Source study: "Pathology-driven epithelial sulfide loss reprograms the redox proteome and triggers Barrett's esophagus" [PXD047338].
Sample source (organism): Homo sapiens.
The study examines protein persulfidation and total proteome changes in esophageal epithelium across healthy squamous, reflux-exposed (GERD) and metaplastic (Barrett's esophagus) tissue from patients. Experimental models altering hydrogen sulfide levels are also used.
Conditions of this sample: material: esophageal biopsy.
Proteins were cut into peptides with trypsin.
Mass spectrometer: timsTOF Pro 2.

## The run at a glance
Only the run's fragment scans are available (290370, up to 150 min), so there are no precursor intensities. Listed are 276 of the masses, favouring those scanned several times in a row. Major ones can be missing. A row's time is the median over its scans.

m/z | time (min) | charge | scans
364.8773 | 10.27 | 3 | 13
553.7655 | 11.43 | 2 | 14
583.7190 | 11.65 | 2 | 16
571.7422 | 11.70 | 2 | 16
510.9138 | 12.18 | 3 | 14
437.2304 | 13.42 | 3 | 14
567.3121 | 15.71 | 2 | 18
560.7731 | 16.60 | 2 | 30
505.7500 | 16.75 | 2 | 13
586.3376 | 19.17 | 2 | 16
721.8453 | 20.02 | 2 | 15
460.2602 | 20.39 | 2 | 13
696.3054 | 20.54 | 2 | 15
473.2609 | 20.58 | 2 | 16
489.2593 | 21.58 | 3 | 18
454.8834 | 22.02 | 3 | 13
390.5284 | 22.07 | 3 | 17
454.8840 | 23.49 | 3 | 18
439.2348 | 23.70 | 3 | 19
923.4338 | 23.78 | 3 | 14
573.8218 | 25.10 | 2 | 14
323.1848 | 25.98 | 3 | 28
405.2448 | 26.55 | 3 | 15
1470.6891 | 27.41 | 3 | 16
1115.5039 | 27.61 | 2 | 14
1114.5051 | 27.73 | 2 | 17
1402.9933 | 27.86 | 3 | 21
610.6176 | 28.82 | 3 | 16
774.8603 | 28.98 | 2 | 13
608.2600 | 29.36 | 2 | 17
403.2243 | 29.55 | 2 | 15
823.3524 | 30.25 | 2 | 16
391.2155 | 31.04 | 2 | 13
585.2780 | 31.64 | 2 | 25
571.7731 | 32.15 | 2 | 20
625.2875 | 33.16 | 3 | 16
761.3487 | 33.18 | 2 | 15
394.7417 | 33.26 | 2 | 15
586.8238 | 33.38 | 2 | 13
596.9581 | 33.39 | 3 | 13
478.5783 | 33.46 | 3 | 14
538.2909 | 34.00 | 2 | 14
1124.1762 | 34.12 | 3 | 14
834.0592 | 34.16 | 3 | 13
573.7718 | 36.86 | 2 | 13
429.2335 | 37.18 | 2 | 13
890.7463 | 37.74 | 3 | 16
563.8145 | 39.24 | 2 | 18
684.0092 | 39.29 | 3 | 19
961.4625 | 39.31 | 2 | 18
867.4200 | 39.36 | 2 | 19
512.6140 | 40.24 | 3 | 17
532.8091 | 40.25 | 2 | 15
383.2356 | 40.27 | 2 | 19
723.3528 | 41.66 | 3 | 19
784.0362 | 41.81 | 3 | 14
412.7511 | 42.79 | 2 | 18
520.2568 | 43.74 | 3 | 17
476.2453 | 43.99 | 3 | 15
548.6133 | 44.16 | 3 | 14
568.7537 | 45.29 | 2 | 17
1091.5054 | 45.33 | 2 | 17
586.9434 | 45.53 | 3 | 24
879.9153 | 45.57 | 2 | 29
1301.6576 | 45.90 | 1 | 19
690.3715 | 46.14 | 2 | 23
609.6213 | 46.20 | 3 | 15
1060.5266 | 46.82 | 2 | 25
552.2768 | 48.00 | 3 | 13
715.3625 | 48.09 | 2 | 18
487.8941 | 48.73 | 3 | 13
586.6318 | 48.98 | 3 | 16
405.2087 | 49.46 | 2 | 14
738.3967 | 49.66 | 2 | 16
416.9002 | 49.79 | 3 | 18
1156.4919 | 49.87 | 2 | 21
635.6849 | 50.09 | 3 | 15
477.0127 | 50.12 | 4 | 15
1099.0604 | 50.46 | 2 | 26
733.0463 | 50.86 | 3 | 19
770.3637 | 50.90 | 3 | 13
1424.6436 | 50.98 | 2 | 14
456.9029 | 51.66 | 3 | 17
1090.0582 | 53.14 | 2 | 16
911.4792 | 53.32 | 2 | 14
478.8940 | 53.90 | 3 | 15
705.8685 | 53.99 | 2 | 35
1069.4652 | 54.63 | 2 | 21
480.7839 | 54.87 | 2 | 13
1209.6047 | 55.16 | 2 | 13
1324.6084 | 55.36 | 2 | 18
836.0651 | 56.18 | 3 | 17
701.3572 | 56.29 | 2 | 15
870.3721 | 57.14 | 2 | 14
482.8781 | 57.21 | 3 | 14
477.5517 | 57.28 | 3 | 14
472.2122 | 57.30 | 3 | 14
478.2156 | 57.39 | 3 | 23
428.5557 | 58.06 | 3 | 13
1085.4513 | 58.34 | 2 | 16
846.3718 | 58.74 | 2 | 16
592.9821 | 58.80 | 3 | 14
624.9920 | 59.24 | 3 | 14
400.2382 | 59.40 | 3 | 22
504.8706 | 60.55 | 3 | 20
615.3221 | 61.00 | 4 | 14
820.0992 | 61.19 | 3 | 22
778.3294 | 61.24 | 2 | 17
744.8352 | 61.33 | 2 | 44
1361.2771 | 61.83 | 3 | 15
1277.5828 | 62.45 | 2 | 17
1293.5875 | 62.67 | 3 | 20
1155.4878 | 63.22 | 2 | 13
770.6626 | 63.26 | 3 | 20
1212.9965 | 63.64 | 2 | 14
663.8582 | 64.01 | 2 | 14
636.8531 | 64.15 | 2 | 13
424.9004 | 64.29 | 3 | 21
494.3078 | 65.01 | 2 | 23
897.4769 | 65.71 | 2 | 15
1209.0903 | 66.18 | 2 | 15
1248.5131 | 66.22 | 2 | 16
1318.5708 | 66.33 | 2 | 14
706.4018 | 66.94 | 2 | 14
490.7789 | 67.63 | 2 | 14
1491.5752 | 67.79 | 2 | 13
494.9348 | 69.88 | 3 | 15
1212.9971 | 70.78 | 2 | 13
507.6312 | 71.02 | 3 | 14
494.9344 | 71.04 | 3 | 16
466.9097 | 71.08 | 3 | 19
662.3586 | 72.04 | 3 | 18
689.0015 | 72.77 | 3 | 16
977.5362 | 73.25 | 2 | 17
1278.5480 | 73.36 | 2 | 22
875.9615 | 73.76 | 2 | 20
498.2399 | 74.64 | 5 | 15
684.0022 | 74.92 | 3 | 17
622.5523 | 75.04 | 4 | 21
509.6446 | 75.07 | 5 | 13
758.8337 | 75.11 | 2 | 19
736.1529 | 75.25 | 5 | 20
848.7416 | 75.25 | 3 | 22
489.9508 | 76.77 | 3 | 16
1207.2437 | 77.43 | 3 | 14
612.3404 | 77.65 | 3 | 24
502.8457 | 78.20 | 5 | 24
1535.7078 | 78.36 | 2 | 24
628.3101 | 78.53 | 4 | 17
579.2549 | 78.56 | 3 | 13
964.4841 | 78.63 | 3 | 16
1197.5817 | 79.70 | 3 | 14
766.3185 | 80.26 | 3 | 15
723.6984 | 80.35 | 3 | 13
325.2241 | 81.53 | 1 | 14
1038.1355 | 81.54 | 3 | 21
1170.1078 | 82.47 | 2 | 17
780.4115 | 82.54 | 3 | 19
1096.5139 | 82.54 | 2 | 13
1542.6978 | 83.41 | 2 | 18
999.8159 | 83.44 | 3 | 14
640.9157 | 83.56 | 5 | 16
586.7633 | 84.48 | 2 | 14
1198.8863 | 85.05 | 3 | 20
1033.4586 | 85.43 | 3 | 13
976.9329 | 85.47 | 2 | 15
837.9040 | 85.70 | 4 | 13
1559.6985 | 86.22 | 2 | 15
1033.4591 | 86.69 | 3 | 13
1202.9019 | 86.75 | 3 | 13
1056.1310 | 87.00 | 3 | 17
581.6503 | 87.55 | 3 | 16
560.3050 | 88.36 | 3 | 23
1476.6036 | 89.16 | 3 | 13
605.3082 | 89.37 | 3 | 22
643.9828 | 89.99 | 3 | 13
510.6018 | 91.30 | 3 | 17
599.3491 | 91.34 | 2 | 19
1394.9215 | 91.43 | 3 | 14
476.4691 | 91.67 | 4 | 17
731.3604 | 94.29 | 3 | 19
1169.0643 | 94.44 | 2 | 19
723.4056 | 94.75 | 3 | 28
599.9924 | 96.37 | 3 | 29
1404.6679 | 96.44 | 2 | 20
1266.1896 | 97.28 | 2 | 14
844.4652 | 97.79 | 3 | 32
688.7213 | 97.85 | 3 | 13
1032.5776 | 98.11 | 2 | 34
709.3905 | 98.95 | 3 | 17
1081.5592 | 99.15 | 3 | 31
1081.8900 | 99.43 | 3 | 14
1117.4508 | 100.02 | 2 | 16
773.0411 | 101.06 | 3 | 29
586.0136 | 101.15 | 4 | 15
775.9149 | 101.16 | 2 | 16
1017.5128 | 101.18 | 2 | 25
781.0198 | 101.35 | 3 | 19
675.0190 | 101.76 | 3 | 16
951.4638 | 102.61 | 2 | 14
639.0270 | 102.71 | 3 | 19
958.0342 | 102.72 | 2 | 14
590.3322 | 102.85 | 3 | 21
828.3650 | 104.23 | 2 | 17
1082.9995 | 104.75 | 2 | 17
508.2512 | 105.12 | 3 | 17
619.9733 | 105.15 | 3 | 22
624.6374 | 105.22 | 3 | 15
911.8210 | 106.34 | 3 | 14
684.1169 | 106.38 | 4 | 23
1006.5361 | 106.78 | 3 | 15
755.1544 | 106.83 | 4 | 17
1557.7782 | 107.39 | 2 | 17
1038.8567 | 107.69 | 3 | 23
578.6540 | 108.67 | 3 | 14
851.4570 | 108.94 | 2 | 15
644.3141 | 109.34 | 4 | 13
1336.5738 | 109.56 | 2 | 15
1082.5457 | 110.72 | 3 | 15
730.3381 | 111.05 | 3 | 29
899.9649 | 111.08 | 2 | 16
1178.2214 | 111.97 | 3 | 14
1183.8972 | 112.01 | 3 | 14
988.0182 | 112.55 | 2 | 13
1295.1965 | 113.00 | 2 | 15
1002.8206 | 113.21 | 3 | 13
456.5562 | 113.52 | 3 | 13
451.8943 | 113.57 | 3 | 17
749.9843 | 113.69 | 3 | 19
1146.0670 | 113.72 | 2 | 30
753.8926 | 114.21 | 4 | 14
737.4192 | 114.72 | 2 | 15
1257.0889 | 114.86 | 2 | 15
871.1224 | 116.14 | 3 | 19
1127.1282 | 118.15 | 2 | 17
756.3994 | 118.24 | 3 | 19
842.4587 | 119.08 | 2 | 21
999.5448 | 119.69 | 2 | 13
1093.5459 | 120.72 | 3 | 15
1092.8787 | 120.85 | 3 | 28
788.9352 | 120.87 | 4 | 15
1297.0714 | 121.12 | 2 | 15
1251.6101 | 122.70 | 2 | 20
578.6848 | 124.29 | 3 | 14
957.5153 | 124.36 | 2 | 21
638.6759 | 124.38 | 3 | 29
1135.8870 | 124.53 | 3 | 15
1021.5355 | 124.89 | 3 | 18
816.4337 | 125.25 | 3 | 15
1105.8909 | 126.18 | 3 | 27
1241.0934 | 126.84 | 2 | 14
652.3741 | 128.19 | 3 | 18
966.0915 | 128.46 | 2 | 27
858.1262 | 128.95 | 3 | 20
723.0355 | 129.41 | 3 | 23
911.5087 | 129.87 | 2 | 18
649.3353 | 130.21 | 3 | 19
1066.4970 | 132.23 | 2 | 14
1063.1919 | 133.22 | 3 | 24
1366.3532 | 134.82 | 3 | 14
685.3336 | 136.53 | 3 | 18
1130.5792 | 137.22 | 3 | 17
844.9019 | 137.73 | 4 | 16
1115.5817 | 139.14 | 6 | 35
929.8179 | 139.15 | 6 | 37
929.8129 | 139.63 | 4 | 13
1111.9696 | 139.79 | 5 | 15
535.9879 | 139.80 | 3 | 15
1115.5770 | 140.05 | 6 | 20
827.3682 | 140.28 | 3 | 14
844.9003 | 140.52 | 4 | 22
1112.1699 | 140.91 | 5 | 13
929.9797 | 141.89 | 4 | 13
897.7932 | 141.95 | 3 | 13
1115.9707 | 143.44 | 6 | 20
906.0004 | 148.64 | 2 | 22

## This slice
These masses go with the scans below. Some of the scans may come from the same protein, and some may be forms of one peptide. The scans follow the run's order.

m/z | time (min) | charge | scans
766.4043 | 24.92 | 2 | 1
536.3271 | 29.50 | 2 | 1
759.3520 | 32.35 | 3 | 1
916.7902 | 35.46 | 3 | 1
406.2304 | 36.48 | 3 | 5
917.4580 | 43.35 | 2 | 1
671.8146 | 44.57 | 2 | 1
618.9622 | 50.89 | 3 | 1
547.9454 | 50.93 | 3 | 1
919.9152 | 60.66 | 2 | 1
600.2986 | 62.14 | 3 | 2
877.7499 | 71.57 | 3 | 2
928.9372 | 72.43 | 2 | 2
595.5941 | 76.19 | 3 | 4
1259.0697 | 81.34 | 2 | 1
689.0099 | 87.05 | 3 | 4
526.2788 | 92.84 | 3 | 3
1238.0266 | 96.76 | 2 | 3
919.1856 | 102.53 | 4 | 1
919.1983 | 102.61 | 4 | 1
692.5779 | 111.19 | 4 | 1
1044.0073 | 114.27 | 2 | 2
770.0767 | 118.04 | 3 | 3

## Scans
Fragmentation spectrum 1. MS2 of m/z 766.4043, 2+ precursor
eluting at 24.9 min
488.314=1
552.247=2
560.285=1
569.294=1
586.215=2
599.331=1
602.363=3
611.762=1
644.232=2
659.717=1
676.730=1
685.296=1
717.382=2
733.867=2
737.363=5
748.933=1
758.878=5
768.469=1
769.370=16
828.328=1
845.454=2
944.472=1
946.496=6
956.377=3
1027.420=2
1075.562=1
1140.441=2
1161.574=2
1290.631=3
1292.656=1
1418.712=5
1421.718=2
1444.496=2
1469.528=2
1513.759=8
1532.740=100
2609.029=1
Annotation:
* 488.314 = y4
* 602.363 = y5 +N
* 717.382 = y6 +D
* 845.454 = y7 +Q
* 946.496 = y8 +T
* 1161.574 = y10 +SQ
* 1290.631 = y11 +E
* 1418.712 = y12 +K
* 569.294 = b5-17
Sequences that fit:
#1 LKESQTQDNITVR (strong, 90%)
Protein: Regulator of nonsense transcripts 1 (UPF1, Q92900)

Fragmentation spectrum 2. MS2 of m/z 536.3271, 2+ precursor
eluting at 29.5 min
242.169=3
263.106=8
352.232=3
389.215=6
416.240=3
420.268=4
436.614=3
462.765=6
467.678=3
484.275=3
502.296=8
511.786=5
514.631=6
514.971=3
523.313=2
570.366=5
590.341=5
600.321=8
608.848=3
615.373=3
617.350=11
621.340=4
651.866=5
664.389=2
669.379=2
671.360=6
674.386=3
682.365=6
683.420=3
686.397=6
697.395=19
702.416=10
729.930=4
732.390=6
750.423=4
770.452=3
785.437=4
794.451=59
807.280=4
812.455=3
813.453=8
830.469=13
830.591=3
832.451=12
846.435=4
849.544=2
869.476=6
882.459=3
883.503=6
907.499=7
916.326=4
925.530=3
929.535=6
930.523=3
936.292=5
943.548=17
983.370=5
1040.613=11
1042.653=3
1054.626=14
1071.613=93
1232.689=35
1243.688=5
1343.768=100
Annotation:
* 389.215 = y3 +NQK
* 502.296 = y4 +L
* 615.373 = y5 +I
* 702.416 = y6 +S
* 830.469 = y7 +Q
* 943.548 = y8 +I
* 570.366 = b5
* 925.530 = b8 +LNQ
* 812.455 = y7-18
* 813.453 = y7-17
* 352.232 = b3-18
Sequences that fit:
#1 KIQSILNQK (strong, 90%)
Protein: Transmembrane protease serine 11A (TMPRSS11A, Q6ZMR5)

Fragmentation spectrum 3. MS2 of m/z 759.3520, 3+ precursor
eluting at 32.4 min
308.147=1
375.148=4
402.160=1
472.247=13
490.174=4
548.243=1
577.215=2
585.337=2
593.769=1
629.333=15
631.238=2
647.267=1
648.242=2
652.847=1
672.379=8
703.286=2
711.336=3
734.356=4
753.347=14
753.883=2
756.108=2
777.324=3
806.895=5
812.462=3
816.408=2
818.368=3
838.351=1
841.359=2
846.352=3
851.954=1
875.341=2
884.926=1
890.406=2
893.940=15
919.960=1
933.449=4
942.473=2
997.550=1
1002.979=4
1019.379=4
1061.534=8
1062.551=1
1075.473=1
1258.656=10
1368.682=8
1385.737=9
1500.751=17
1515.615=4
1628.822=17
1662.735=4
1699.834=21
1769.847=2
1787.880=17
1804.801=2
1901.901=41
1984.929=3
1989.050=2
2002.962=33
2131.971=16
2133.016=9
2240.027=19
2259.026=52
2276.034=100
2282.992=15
Annotation:
* 472.247 = y4
* 585.337 = y5 +L
* 672.379 = y6 +S
* 933.449 = y8 +M[Oxidation]N
* 1061.534 = y9 +K
* 629.333 = y11(2+) +PV
* 1385.737 = y12 +Q
* 1500.751 = y13 +D
* 1628.822 = y14 +Q
* 1699.834 = y15 +A
* 893.940 = y16(2+) +S
* 1901.901 = y17 +D
* 2002.962 = y18 +T
* 2131.971 = y19 +E
* 711.336 = y19(3+)
* 375.148 = b4
* 490.174 = b5 +D
* 577.215 = b6 +S
* 648.242 = b7 +A
* 1019.379 = b10 +QDQ
* 846.352 = b16(2+)
* 1804.801 = b17 +L
* 1368.682 = y12-17
* 1769.847 = y16-17
* 884.926 = y16-18(2+)
* 1984.929 = y18-18
* 753.347 = prec-18(3+)
* 2276.034 = prec
* 402.160 = internal-DSAQ
Sequences that fit:
#1 GSETDSAQDQPVKM[Oxidation]NSLPAER (very strong, 99%)
Protein: Glycylpeptide N-tetradecanoyltransferase 1 (NMT1, P30419)

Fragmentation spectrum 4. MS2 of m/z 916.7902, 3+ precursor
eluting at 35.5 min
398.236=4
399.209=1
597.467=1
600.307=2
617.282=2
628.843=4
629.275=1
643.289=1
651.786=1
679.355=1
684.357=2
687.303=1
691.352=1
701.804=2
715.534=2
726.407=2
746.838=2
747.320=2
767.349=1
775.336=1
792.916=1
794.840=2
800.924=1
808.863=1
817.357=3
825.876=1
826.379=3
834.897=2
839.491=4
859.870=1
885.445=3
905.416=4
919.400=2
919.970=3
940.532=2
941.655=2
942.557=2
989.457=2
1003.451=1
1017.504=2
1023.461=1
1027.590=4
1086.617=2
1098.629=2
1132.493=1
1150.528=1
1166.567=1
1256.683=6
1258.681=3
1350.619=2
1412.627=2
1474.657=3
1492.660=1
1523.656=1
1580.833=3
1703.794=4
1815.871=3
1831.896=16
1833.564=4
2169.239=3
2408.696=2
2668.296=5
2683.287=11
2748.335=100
Annotation:
* 398.236 = y4
* 726.407 = y7 +EAK
* 839.491 = y8 +L
* 940.532 = y9 +T
* 1027.590 = y10 +S
* 1098.629 = y11 +A
* 1256.683 = y13 +GT
* 628.843 = y13(2+)
* 399.209 = b3 +NQR
* 817.357 = b7
* 1003.451 = b9 +VS
* 1132.493 = b10 +E
* 617.282 = b11(2+) +T
* 1492.660 = b14 +STA
* 746.838 = b14(2+)
* 775.336 = b15(2+) +G
* 825.876 = b16(2+) +T
* 1815.871 = y19-17
* 1166.567 = y24-18(2+)
* 651.786 = b12-18(2+)
* 1474.657 = b14-18
* 1703.794 = b17-18
* 2748.335 = prec
Sequences that fit:
#1 NQRPSSM[Oxidation]VSETSTAGTASTLEAKPGPK (very strong, 99%)
Protein: Pleckstrin homology domain-containing family A member 7 (PLEKHA7, Q6IQ23)

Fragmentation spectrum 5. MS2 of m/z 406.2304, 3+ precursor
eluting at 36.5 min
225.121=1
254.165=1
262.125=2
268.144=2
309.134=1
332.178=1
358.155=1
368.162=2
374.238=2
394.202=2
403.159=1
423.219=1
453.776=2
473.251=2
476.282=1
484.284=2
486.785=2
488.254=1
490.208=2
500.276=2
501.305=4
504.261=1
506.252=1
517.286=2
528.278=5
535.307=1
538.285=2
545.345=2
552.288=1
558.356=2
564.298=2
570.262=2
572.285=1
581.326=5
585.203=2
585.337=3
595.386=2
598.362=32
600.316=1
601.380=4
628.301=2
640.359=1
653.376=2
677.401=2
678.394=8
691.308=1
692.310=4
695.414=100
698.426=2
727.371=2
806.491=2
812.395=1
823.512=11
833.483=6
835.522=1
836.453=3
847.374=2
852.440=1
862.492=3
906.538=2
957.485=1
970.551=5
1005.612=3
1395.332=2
Annotation:
* 501.305 = y4
* 598.362 = y5 +P
* 695.414 = y6 +P
* 823.512 = y7 +K
* 970.551 = y8 +M[Oxidation]
* 535.307 = y9(2+) +V
* 484.284 = y4-17
* 581.326 = y5-17
* 678.394 = y6-17
* 806.491 = y7-17
* 906.538 = y8-64
* 1005.612 = y9-64
* 504.261 = b4-18
Sequences that fit:
#1 FVM[Oxidation]KPPQVVR (very strong, 99%)
Protein: Eukaryotic translation initiation factor 2 subunit 2 (EIF2S2, P20042)

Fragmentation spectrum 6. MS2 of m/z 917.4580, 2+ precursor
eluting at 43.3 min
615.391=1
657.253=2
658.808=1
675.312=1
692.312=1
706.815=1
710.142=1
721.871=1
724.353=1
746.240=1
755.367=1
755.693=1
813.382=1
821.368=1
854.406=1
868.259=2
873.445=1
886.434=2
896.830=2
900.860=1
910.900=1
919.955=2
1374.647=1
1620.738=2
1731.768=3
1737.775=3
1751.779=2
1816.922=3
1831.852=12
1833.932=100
Annotation: nothing assigned
Sequences that fit: none found

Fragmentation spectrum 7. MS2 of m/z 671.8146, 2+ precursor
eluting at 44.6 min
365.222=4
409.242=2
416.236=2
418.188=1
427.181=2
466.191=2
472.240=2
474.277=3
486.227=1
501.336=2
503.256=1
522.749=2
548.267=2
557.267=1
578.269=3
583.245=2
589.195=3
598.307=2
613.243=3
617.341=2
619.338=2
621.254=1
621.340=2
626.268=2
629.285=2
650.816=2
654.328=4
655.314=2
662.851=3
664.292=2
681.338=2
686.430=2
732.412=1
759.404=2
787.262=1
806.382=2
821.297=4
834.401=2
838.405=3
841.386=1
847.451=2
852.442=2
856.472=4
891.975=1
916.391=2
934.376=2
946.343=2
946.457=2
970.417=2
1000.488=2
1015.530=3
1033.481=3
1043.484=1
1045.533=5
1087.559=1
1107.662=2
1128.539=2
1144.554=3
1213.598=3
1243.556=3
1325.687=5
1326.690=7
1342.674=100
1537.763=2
Annotation:
* 409.242 = y3 +VKY
* 852.442 = y7
* 1128.539 = y9 +EM[Oxidation]
* 1243.556 = y10 +D
* 821.297 = b7
* 934.376 = b8 +I
* 619.338 = y5-18
* 427.181 = b4-64
Sequences that fit:
#1 VDEM[Oxidation]SQDIVKY (moderate, 65%)
Protein: Eukaryotic translation initiation factor 3 subunit H (EIF3H, O15372), if the peptide is right

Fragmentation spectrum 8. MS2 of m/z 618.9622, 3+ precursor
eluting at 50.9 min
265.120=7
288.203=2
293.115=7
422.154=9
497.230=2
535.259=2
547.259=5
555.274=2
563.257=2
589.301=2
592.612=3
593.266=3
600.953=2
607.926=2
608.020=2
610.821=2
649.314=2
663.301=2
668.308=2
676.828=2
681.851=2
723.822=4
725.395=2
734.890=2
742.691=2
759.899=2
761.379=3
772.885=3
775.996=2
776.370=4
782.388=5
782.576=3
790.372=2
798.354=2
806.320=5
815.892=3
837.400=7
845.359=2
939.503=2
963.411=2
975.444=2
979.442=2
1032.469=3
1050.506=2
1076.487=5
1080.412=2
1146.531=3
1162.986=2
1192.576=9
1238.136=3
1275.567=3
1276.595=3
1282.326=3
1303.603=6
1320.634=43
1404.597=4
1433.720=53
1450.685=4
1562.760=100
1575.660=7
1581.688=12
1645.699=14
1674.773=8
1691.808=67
Annotation: nothing assigned
Sequences that fit: unassigned

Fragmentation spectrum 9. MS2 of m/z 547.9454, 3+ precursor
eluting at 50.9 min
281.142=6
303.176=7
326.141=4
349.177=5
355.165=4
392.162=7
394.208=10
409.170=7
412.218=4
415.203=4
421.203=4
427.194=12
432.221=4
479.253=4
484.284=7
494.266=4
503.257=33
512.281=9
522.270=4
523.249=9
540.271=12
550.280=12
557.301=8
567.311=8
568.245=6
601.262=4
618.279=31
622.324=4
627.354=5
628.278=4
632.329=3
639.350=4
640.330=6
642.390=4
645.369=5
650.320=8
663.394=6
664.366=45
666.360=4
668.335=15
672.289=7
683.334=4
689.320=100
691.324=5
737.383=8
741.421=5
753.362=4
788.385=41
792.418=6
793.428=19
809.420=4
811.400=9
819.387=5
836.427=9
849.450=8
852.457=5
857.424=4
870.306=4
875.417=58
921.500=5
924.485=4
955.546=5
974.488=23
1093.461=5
Annotation:
* 303.176 = y2 +QR
* 432.221 = y3 +E
* 503.257 = y4 +A
* 618.279 = y5 +D
* 689.320 = y6 +A
* 974.488 = y9 +TAI
* 668.335 = b6
* 601.262 = y5-17
* 672.289 = y6-17
* 522.270 = b5-17
* 650.320 = b6-18
Sequences that fit:
#1 [Gln->pyro-Glu]-QRASLETAIADAEQR (strong, 90%)
Protein: Keratin, type II cytoskeletal 74 (KRT74, Q7RTS7) (or a close relative), a common contaminant
Likely also present: LGLM[Oxidation]PPPEPK, 2+, precursor 547.80. Ions: y5 567.311, y6 664.366, y7 811.400, y8 924.485

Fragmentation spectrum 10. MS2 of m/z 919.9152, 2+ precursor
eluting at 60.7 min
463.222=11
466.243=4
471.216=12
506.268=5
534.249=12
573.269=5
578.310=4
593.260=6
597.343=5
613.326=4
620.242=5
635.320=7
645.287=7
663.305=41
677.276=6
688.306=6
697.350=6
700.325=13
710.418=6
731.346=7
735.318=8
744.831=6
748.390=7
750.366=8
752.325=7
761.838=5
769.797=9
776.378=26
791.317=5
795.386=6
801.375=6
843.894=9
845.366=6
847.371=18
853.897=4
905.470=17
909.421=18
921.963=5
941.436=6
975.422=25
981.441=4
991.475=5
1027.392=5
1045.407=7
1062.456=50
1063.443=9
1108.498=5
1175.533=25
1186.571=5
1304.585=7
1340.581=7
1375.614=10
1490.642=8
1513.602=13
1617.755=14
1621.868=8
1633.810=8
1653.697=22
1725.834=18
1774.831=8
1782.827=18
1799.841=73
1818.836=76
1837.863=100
Annotation:
* 975.422 = y9
* 1062.456 = y10 +S
* 1175.533 = y11 +L
* 663.305 = b5
* 776.378 = b6 +L
* 1617.755 = b14
* 1045.407 = y10-17
* 645.287 = b5-18
* 748.390 = a6
* 466.243 = internal-QHLS
Sequences that fit:
#1 M[Oxidation]IHQHLSSRTHGSEDS selected as M+1 (very weak, 30%)
#2 MIH[Oxidation]QHLSSRTHGSEDS selected as M+1 (very weak, 20%)
#3 MIHQH[Oxidation]LSSRTHGSEDS selected as M+1 (very weak, 20%)
Positional isomers that this scan does not fully resolve.
Protein: Interleukin-21 (IL21, Q9HBE4), if the peptide is right

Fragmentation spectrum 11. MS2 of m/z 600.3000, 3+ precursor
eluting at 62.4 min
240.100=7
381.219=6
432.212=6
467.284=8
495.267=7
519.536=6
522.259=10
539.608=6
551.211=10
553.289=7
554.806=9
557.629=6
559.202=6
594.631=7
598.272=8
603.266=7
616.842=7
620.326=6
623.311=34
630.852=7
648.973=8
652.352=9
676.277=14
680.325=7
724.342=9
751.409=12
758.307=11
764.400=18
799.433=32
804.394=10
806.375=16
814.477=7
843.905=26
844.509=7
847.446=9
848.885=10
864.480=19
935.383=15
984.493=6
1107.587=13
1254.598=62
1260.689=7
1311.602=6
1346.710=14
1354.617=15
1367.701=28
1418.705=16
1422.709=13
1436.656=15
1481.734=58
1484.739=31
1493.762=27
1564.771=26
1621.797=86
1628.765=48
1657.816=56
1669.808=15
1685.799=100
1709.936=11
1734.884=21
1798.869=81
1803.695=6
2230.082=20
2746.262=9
Annotation:
* 381.219 = y3 +FSK
* 623.311 = y5 +QN
* 751.409 = y6 +K
* 864.480 = y7 +L
* 1107.587 = y9 +NE
* 1254.598 = y10 +M[Oxidation]
* 1367.701 = y11 +L
* 1481.734 = y12 +N
* 1628.765 = y13 +M[Oxidation]
* 1685.799 = y14 +G
* 935.383 = b8
* 1418.705 = b12
* 1564.771 = y13-64
* 806.375 = y13-17(2+)
* 1621.797 = y14-64
* 594.631 = prec-17(3+)
* 1798.869 = prec
Sequences that fit:
#1 LGM[Oxidation]NLM[Oxidation]NELKQNFSK (very strong, 99%)
Protein: Tumor protein D53 (TPD52L1, Q16890)

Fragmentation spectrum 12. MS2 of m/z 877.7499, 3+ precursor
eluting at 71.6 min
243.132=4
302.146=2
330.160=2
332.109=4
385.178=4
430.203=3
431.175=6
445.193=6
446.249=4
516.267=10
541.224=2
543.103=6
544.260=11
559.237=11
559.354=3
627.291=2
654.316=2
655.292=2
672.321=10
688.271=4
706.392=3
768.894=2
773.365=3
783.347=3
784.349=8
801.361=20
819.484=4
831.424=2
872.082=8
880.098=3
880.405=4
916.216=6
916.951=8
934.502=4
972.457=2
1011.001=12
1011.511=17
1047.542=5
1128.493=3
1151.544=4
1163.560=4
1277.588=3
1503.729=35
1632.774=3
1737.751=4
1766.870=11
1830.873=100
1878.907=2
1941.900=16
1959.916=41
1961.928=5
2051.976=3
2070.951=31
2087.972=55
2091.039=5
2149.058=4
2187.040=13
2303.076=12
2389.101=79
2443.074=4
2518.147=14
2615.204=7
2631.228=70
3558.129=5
Annotation:
* 559.354 = y5
* 706.392 = y6 +M[Oxidation]
* 934.502 = y8 +DI
* 1503.729 = y13
* 1632.774 = y14 +E
* 1830.873 = y16 +PT
* 1959.916 = y17 +E
* 2087.972 = y18 +Q
* 2187.040 = y19 +V
* 1151.544 = y20(2+) +D
* 2389.101 = y21 +S
* 2518.147 = y22 +E
* 243.132 = b2 +IE
* 445.193 = b4 +SD
* 544.260 = b5 +V
* 672.321 = b6 +Q
* 801.361 = b7 +E
* 1128.493 = b10 +PTE
* 1766.870 = y16-64
* 1941.900 = y17-18
* 2070.951 = y18-17
* 655.292 = b6-17
* 783.347 = b7-18
* 880.405 = b8-18
* 516.267 = a5
* 773.365 = a7
* 872.082 = prec-17(3+)
* 2631.228 = prec
* 332.109 = internal-ESD
* 431.175 = internal-ESDV
Sequences that fit:
#1 IESDVQEPTEPEDDLDIM[Oxidation]LGNKK (very strong, 99%)
Protein: Eukaryotic translation initiation factor 2 subunit 2 (EIF2S2, P20042)

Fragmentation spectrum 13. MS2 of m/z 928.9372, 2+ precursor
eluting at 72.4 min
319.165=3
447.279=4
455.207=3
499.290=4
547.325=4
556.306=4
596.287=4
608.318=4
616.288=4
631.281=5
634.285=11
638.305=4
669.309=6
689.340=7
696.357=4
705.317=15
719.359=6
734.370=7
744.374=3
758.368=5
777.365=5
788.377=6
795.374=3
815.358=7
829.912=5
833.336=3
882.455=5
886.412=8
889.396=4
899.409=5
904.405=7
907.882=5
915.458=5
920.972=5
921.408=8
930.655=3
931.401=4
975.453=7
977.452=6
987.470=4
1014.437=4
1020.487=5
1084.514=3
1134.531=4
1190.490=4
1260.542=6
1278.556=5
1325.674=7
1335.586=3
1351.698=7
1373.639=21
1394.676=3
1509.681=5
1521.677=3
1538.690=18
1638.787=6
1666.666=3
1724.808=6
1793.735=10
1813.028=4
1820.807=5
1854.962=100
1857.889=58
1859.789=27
Annotation:
* 319.165 = y3 +VSN
* 795.374 = y7
* 634.285 = b6
* 705.317 = b7 +A
* 904.405 = b10 +GAA
* 975.453 = b11 +A
* 1278.556 = b14 +SES
* 1538.690 = b16 +LF
* 1724.808 = b18 +VS
* 777.365 = y7-18
* 1134.531 = y12-18
* 815.358 = b9-18
* 886.412 = b10-18
* 1260.542 = b14-18
* 1373.639 = b15-18
* 1521.677 = b16-17
Sequences that fit:
#1 YTPSGQAGAAASESLFVSN (strong, 90%)
Protein: Fructose-bisphosphate aldolase A (ALDOA, P04075)

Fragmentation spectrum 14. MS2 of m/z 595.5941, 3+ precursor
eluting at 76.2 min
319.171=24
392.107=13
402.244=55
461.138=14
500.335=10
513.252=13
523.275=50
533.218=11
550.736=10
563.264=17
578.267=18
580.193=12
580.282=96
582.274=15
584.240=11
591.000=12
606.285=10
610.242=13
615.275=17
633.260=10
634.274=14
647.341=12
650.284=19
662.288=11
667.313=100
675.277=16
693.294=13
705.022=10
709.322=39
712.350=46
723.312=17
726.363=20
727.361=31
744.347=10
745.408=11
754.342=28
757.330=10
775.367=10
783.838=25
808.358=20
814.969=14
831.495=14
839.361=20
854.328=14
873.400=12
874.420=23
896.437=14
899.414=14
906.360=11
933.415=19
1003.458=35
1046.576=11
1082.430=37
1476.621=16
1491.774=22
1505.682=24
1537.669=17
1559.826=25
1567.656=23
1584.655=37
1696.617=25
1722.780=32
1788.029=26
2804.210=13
Annotation: nothing assigned
Sequences that fit: no reliable match

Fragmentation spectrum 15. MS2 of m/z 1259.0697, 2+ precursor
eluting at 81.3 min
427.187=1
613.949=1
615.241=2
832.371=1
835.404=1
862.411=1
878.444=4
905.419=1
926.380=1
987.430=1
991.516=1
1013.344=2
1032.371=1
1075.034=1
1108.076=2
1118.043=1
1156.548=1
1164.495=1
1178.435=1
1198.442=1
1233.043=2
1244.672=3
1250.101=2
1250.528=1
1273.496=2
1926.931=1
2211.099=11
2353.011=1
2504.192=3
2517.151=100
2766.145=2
Annotation:
* 878.444 = y8
* 991.516 = y9 +I
* 1244.672 = y12 +GPV
* 1273.496 = b11
* 1013.344 = b9-18
* 2353.011 = b22-18
* 2517.151 = prec
Sequences that fit:
#1 NEENEQDGDLEGPVIDESVLSTK (weak, 60%)
Protein: Terminal uridylyltransferase 7 (TUT7, Q5VYS8), if the peptide is right

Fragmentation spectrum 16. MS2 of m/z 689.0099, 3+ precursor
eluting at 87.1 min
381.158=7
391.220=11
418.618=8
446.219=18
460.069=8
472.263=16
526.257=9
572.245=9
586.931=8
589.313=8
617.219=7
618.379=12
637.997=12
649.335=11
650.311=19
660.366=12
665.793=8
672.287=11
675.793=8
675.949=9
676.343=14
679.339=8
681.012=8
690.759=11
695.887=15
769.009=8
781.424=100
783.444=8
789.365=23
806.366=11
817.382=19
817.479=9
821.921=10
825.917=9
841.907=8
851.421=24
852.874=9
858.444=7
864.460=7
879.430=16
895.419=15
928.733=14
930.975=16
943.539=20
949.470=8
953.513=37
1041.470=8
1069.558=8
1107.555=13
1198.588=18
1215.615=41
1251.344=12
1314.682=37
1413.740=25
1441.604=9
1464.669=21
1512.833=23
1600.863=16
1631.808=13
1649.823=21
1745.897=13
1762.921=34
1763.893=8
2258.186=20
Annotation:
* 781.424 = y7
* 391.220 = y7(2+)
* 953.513 = y9 +TA
* 1215.615 = y11 +FD
* 1314.682 = y12 +V
* 1413.740 = y13 +V
* 1512.833 = y14 +V
* 930.975 = y17(2+) +NFS
* 526.257 = y10-17(2+)
* 1198.588 = y11-17
* 649.335 = y12-17(2+)
* 1464.669 = b14-18
Sequences that fit:
#1 GM[Oxidation]NFSVVVFDTAPTGHTLR (strong, 90%)
Protein: ATPase GET3 (GET3, O43681)

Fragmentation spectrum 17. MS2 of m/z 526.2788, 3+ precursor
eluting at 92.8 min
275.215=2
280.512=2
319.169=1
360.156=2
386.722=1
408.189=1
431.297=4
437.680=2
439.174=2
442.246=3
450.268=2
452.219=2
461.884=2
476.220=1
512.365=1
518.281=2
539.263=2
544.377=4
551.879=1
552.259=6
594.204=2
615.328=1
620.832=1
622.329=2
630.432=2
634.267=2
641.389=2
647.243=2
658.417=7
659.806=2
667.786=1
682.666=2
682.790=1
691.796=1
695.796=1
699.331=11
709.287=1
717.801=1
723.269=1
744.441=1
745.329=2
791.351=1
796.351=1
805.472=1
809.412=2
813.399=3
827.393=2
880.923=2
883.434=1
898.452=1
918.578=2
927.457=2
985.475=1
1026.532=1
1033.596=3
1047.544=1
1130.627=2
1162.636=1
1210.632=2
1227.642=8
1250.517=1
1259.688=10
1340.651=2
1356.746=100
Annotation:
* 431.297 = y4
* 544.377 = y5 +L
* 658.417 = y6 +N
* 918.578 = y8 +IF
* 1033.596 = y9 +D
* 1162.636 = y10 +E
* 1259.688 = y11 +P
* 1356.746 = y12 +P
* 641.389 = y6-17
* 552.259 = internal-PPEDI
* 699.331 = internal-PPEDIF
Sequences that fit:
#1 GYPPEDIFNLVGKK (very strong, 99%)
Protein: N-acetylneuraminate-9-phosphate synthase (NANS, Q9NR45)

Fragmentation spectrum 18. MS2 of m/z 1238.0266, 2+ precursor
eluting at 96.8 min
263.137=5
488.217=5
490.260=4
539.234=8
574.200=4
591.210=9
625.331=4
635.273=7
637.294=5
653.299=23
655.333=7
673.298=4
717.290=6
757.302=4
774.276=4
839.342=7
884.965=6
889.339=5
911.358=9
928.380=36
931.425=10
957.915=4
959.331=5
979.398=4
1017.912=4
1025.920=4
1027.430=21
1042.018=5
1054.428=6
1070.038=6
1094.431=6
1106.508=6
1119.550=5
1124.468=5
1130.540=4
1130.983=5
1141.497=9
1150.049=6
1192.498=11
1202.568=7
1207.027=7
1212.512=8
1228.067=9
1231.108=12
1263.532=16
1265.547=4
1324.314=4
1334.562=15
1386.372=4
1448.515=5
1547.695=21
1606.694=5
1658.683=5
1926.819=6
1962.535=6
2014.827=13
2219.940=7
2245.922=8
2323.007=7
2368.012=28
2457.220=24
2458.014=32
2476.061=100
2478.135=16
Annotation:
* 653.299 = y6
* 928.380 = y8 +GW[Dioxidation]
* 1027.430 = y9 +V
* 1141.497 = y10 +N
* 1212.512 = y11 +A
* 263.137 = b2 +VY
* 490.260 = b4 +IN
* 931.425 = b7 +YYD
* 1192.498 = b9 +M[Oxidation]N
* 1263.532 = b10 +A
* 1334.562 = b11 +A
* 1547.695 = b13 +NV
* 635.273 = y6-18
* 911.358 = y8-17
* 1124.468 = y10-17
* 1265.547 = y12-18
* 2368.012 = b20-18
Sequences that fit:
#1 VYINYYDM[Oxidation]NAANVGW[Dioxidation]NNSTFA (weak, 40%)
Protein: Macrophage migration inhibitory factor (MIF, P14174), if the peptide is right

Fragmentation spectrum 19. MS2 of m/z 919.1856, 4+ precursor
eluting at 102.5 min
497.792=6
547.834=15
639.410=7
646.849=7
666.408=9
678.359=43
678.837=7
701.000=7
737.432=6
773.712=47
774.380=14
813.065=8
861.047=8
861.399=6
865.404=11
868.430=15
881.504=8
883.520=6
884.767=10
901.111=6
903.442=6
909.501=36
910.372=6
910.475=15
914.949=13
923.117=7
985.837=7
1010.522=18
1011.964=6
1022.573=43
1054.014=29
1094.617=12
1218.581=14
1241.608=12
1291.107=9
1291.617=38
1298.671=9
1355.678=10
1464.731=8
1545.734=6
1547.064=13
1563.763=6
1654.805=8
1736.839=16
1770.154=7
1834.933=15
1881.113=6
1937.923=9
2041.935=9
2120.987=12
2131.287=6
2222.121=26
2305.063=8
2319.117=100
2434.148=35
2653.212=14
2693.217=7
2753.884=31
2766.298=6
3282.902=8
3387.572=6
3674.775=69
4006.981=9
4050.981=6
Annotation:
* 678.359 = y5
* 1464.731 = y12
* 1563.763 = y13 +V
* 868.430 = y15(2+) +TA
* 1834.933 = y16 +V
* 1010.522 = y18(2+) +GQ
* 1054.014 = y19(2+) +S
* 2319.117 = y21 +PD
* 773.712 = y21(3+)
* 2434.148 = y22 +D
* 1291.107 = y23(2+) +M[Oxidation]
* 909.501 = b8
* 1022.573 = b9 +L
* 1355.678 = b12 +AM[Oxidation]D
* 1654.805 = b15 +PDS
* 1011.964 = b19-17(2+)
* 881.504 = a8
* 914.949 = prec-17(4+)
Sequences that fit:
#1 ILRDPAGWLAM[Oxidation]DPDSGQVTAVGTLDREDEQFVR (strong, 90%)
Protein: Cadherin-3 (CDH3, P22223)

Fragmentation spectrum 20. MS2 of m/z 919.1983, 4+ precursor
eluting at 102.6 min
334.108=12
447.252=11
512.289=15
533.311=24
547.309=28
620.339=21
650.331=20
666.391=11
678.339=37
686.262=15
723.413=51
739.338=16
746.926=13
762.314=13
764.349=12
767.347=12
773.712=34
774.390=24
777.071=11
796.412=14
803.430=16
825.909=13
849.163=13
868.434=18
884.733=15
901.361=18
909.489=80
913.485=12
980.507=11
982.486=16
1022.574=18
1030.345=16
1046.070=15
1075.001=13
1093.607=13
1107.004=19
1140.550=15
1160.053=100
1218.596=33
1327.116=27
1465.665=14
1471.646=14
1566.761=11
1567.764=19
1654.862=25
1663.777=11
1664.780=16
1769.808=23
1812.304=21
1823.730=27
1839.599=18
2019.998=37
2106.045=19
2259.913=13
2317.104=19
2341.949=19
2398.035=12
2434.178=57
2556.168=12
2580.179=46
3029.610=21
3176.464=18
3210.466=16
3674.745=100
Same precursor as scan 19 and at about the same time. Shared peaks include that scan's b8, b9, y15(2+), y21(3+) and y22.
Annotation:
* 868.434 = y15(2+)
* 2019.998 = y18 +GQV
* 1160.053 = y21(2+) +PDS
* 773.712 = y21(3+)
* 2434.178 = y22 +D
* 884.733 = y24(3+) +AM[Oxidation]
* 3176.464 = y29
* 666.391 = b6
* 723.413 = b7 +G
* 909.489 = b8 +W
* 1022.574 = b9 +L
* 1093.607 = b10 +A
* 547.309 = b10(2+)
* 678.339 = b12(2+) +M[Oxidation]D
* 1567.764 = b14 +PD
* 334.108 = internal-AM[Oxidation]D
Sequences that fit:
#1 ILRDPAGWLAM[Oxidation]DPDSGQVTAVGTLDREDEQFVR (strong, 90%)
Protein: Cadherin-3 (CDH3, P22223)

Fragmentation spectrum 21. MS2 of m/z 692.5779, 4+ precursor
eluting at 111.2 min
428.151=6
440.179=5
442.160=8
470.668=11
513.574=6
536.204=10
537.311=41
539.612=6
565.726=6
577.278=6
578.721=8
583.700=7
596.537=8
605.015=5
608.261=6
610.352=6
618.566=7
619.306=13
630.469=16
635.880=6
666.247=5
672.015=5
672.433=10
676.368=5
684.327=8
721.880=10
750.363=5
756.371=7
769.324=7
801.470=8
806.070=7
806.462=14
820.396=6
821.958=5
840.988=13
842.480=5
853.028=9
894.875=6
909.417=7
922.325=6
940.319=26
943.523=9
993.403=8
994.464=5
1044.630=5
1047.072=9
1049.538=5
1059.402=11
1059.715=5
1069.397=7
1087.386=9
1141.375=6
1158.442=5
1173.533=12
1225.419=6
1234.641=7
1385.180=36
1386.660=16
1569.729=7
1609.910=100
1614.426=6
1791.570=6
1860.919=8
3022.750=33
Annotation: nothing assigned
Sequences that fit: no confident match

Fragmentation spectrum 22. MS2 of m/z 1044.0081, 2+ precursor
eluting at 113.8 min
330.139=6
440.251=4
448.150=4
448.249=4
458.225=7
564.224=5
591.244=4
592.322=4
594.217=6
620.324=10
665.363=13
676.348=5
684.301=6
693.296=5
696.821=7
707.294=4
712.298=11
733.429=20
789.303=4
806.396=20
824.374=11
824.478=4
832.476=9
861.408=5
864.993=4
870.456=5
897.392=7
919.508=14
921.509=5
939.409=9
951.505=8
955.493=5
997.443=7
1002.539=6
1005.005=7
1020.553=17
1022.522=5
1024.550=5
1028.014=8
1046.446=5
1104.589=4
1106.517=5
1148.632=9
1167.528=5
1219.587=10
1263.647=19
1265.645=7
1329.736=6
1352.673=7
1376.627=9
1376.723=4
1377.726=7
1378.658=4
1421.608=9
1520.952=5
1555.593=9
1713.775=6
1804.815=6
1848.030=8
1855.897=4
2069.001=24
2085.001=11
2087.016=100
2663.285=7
Annotation:
* 620.324 = y6
* 832.476 = y8 +VL
* 919.508 = y9 +S
* 1020.553 = y10 +T
* 1263.647 = y12 +DQ
* 1376.723 = y13 +I
* 564.224 = b5
* 824.374 = b7 +FI
* 939.409 = b8 +D
* 1002.539 = y10-18
* 1855.897 = y17-17
* 2087.016 = prec
* 458.225 = internal-IDQT
* 1377.726 = y13+i
Sequences that fit:
#1 VDDFSFIDQTSVLDSSALK (strong, 90%)
Protein: Uncharacterized protein KIAA1671 (KIAA1671, Q9BY89)

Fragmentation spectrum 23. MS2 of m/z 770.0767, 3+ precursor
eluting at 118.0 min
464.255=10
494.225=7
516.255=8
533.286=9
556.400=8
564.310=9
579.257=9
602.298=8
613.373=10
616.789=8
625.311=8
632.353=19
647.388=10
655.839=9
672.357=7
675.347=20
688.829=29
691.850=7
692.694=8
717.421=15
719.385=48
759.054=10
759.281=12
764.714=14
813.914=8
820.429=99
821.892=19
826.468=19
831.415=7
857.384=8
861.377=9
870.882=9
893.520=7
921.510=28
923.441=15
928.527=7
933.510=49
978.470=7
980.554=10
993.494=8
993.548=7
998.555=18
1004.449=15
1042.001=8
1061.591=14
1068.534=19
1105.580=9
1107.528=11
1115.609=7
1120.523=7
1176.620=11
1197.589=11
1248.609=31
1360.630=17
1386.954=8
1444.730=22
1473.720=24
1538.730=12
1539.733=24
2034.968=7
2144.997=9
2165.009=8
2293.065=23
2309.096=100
Annotation:
* 717.421 = y7
* 921.510 = y9 +GF
* 1068.534 = y10 +M[Oxidation]
* 1197.589 = y11 +E
* 655.839 = y12(2+) +L
* 826.468 = b8
* 464.255 = b9(2+) +T
* 998.555 = b10 +A
* 1444.730 = b14
* 980.554 = b10-18
Sequences that fit:
#1 RASTPISITALEM[Oxidation]GFAVTAISR (strong, 90%)
Protein: Immunoglobulin superfamily member 3 (IGSF3, O75054)

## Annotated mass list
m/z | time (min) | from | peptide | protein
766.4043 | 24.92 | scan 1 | LKESQTQDNITVR | UPF1
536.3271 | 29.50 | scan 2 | KIQSILNQK | TMPRSS11A
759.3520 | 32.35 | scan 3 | GSETDSAQDQPVKM[Oxidation]NSLPAER | NMT1
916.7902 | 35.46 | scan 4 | NQRPSSM[Oxidation]VSETSTAGTASTLEAKPGPK | PLEKHA7
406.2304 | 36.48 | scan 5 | FVM[Oxidation]KPPQVVR | EIF2S2
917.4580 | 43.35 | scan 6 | unlabelled | -
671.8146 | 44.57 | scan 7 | VDEM[Oxidation]SQDIVKY (uncertain) | EIF3H, if the peptide is right
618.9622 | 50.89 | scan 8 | unlabelled | -
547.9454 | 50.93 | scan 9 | [Gln->pyro-Glu]-QRASLETAIADAEQR | KRT74 (or a close relative), a contaminant
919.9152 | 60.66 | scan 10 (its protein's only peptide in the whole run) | M[Oxidation]IHQHLSSRTHGSEDS selected as M+1 (only a guess) | IL21, if the peptide is right (rests on one peptide)
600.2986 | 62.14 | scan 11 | LGM[Oxidation]NLM[Oxidation]NELKQNFSK | TPD52L1
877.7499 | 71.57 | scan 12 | IESDVQEPTEPEDDLDIM[Oxidation]LGNKK | EIF2S2
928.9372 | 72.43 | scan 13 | YTPSGQAGAAASESLFVSN | ALDOA
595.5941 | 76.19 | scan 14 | unlabelled | -
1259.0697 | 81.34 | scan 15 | NEENEQDGDLEGPVIDESVLSTK (uncertain) | TUT7, if the peptide is right
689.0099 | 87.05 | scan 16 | GM[Oxidation]NFSVVVFDTAPTGHTLR | GET3
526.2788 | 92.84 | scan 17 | GYPPEDIFNLVGKK | NANS
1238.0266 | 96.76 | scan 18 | VYINYYDM[Oxidation]NAANVGW[Dioxidation]NNSTFA (only a guess) | MIF, if the peptide is right
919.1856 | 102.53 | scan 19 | ILRDPAGWLAM[Oxidation]DPDSGQVTAVGTLDREDEQFVR | CDH3
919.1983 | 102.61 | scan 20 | ILRDPAGWLAM[Oxidation]DPDSGQVTAVGTLDREDEQFVR | CDH3
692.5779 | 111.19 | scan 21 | unlabelled | -
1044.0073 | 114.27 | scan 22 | VDDFSFIDQTSVLDSSALK | KIAA1671
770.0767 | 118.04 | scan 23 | RASTPISITALEM[Oxidation]GFAVTAISR | IGSF3

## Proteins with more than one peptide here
- Scans 5 and 12: 2 peptides of Eukaryotic translation initiation factor 2 subunit 2 (EIF2S2, P20042). These scans cover residues 103-125 and 202-211 of its 333 residues.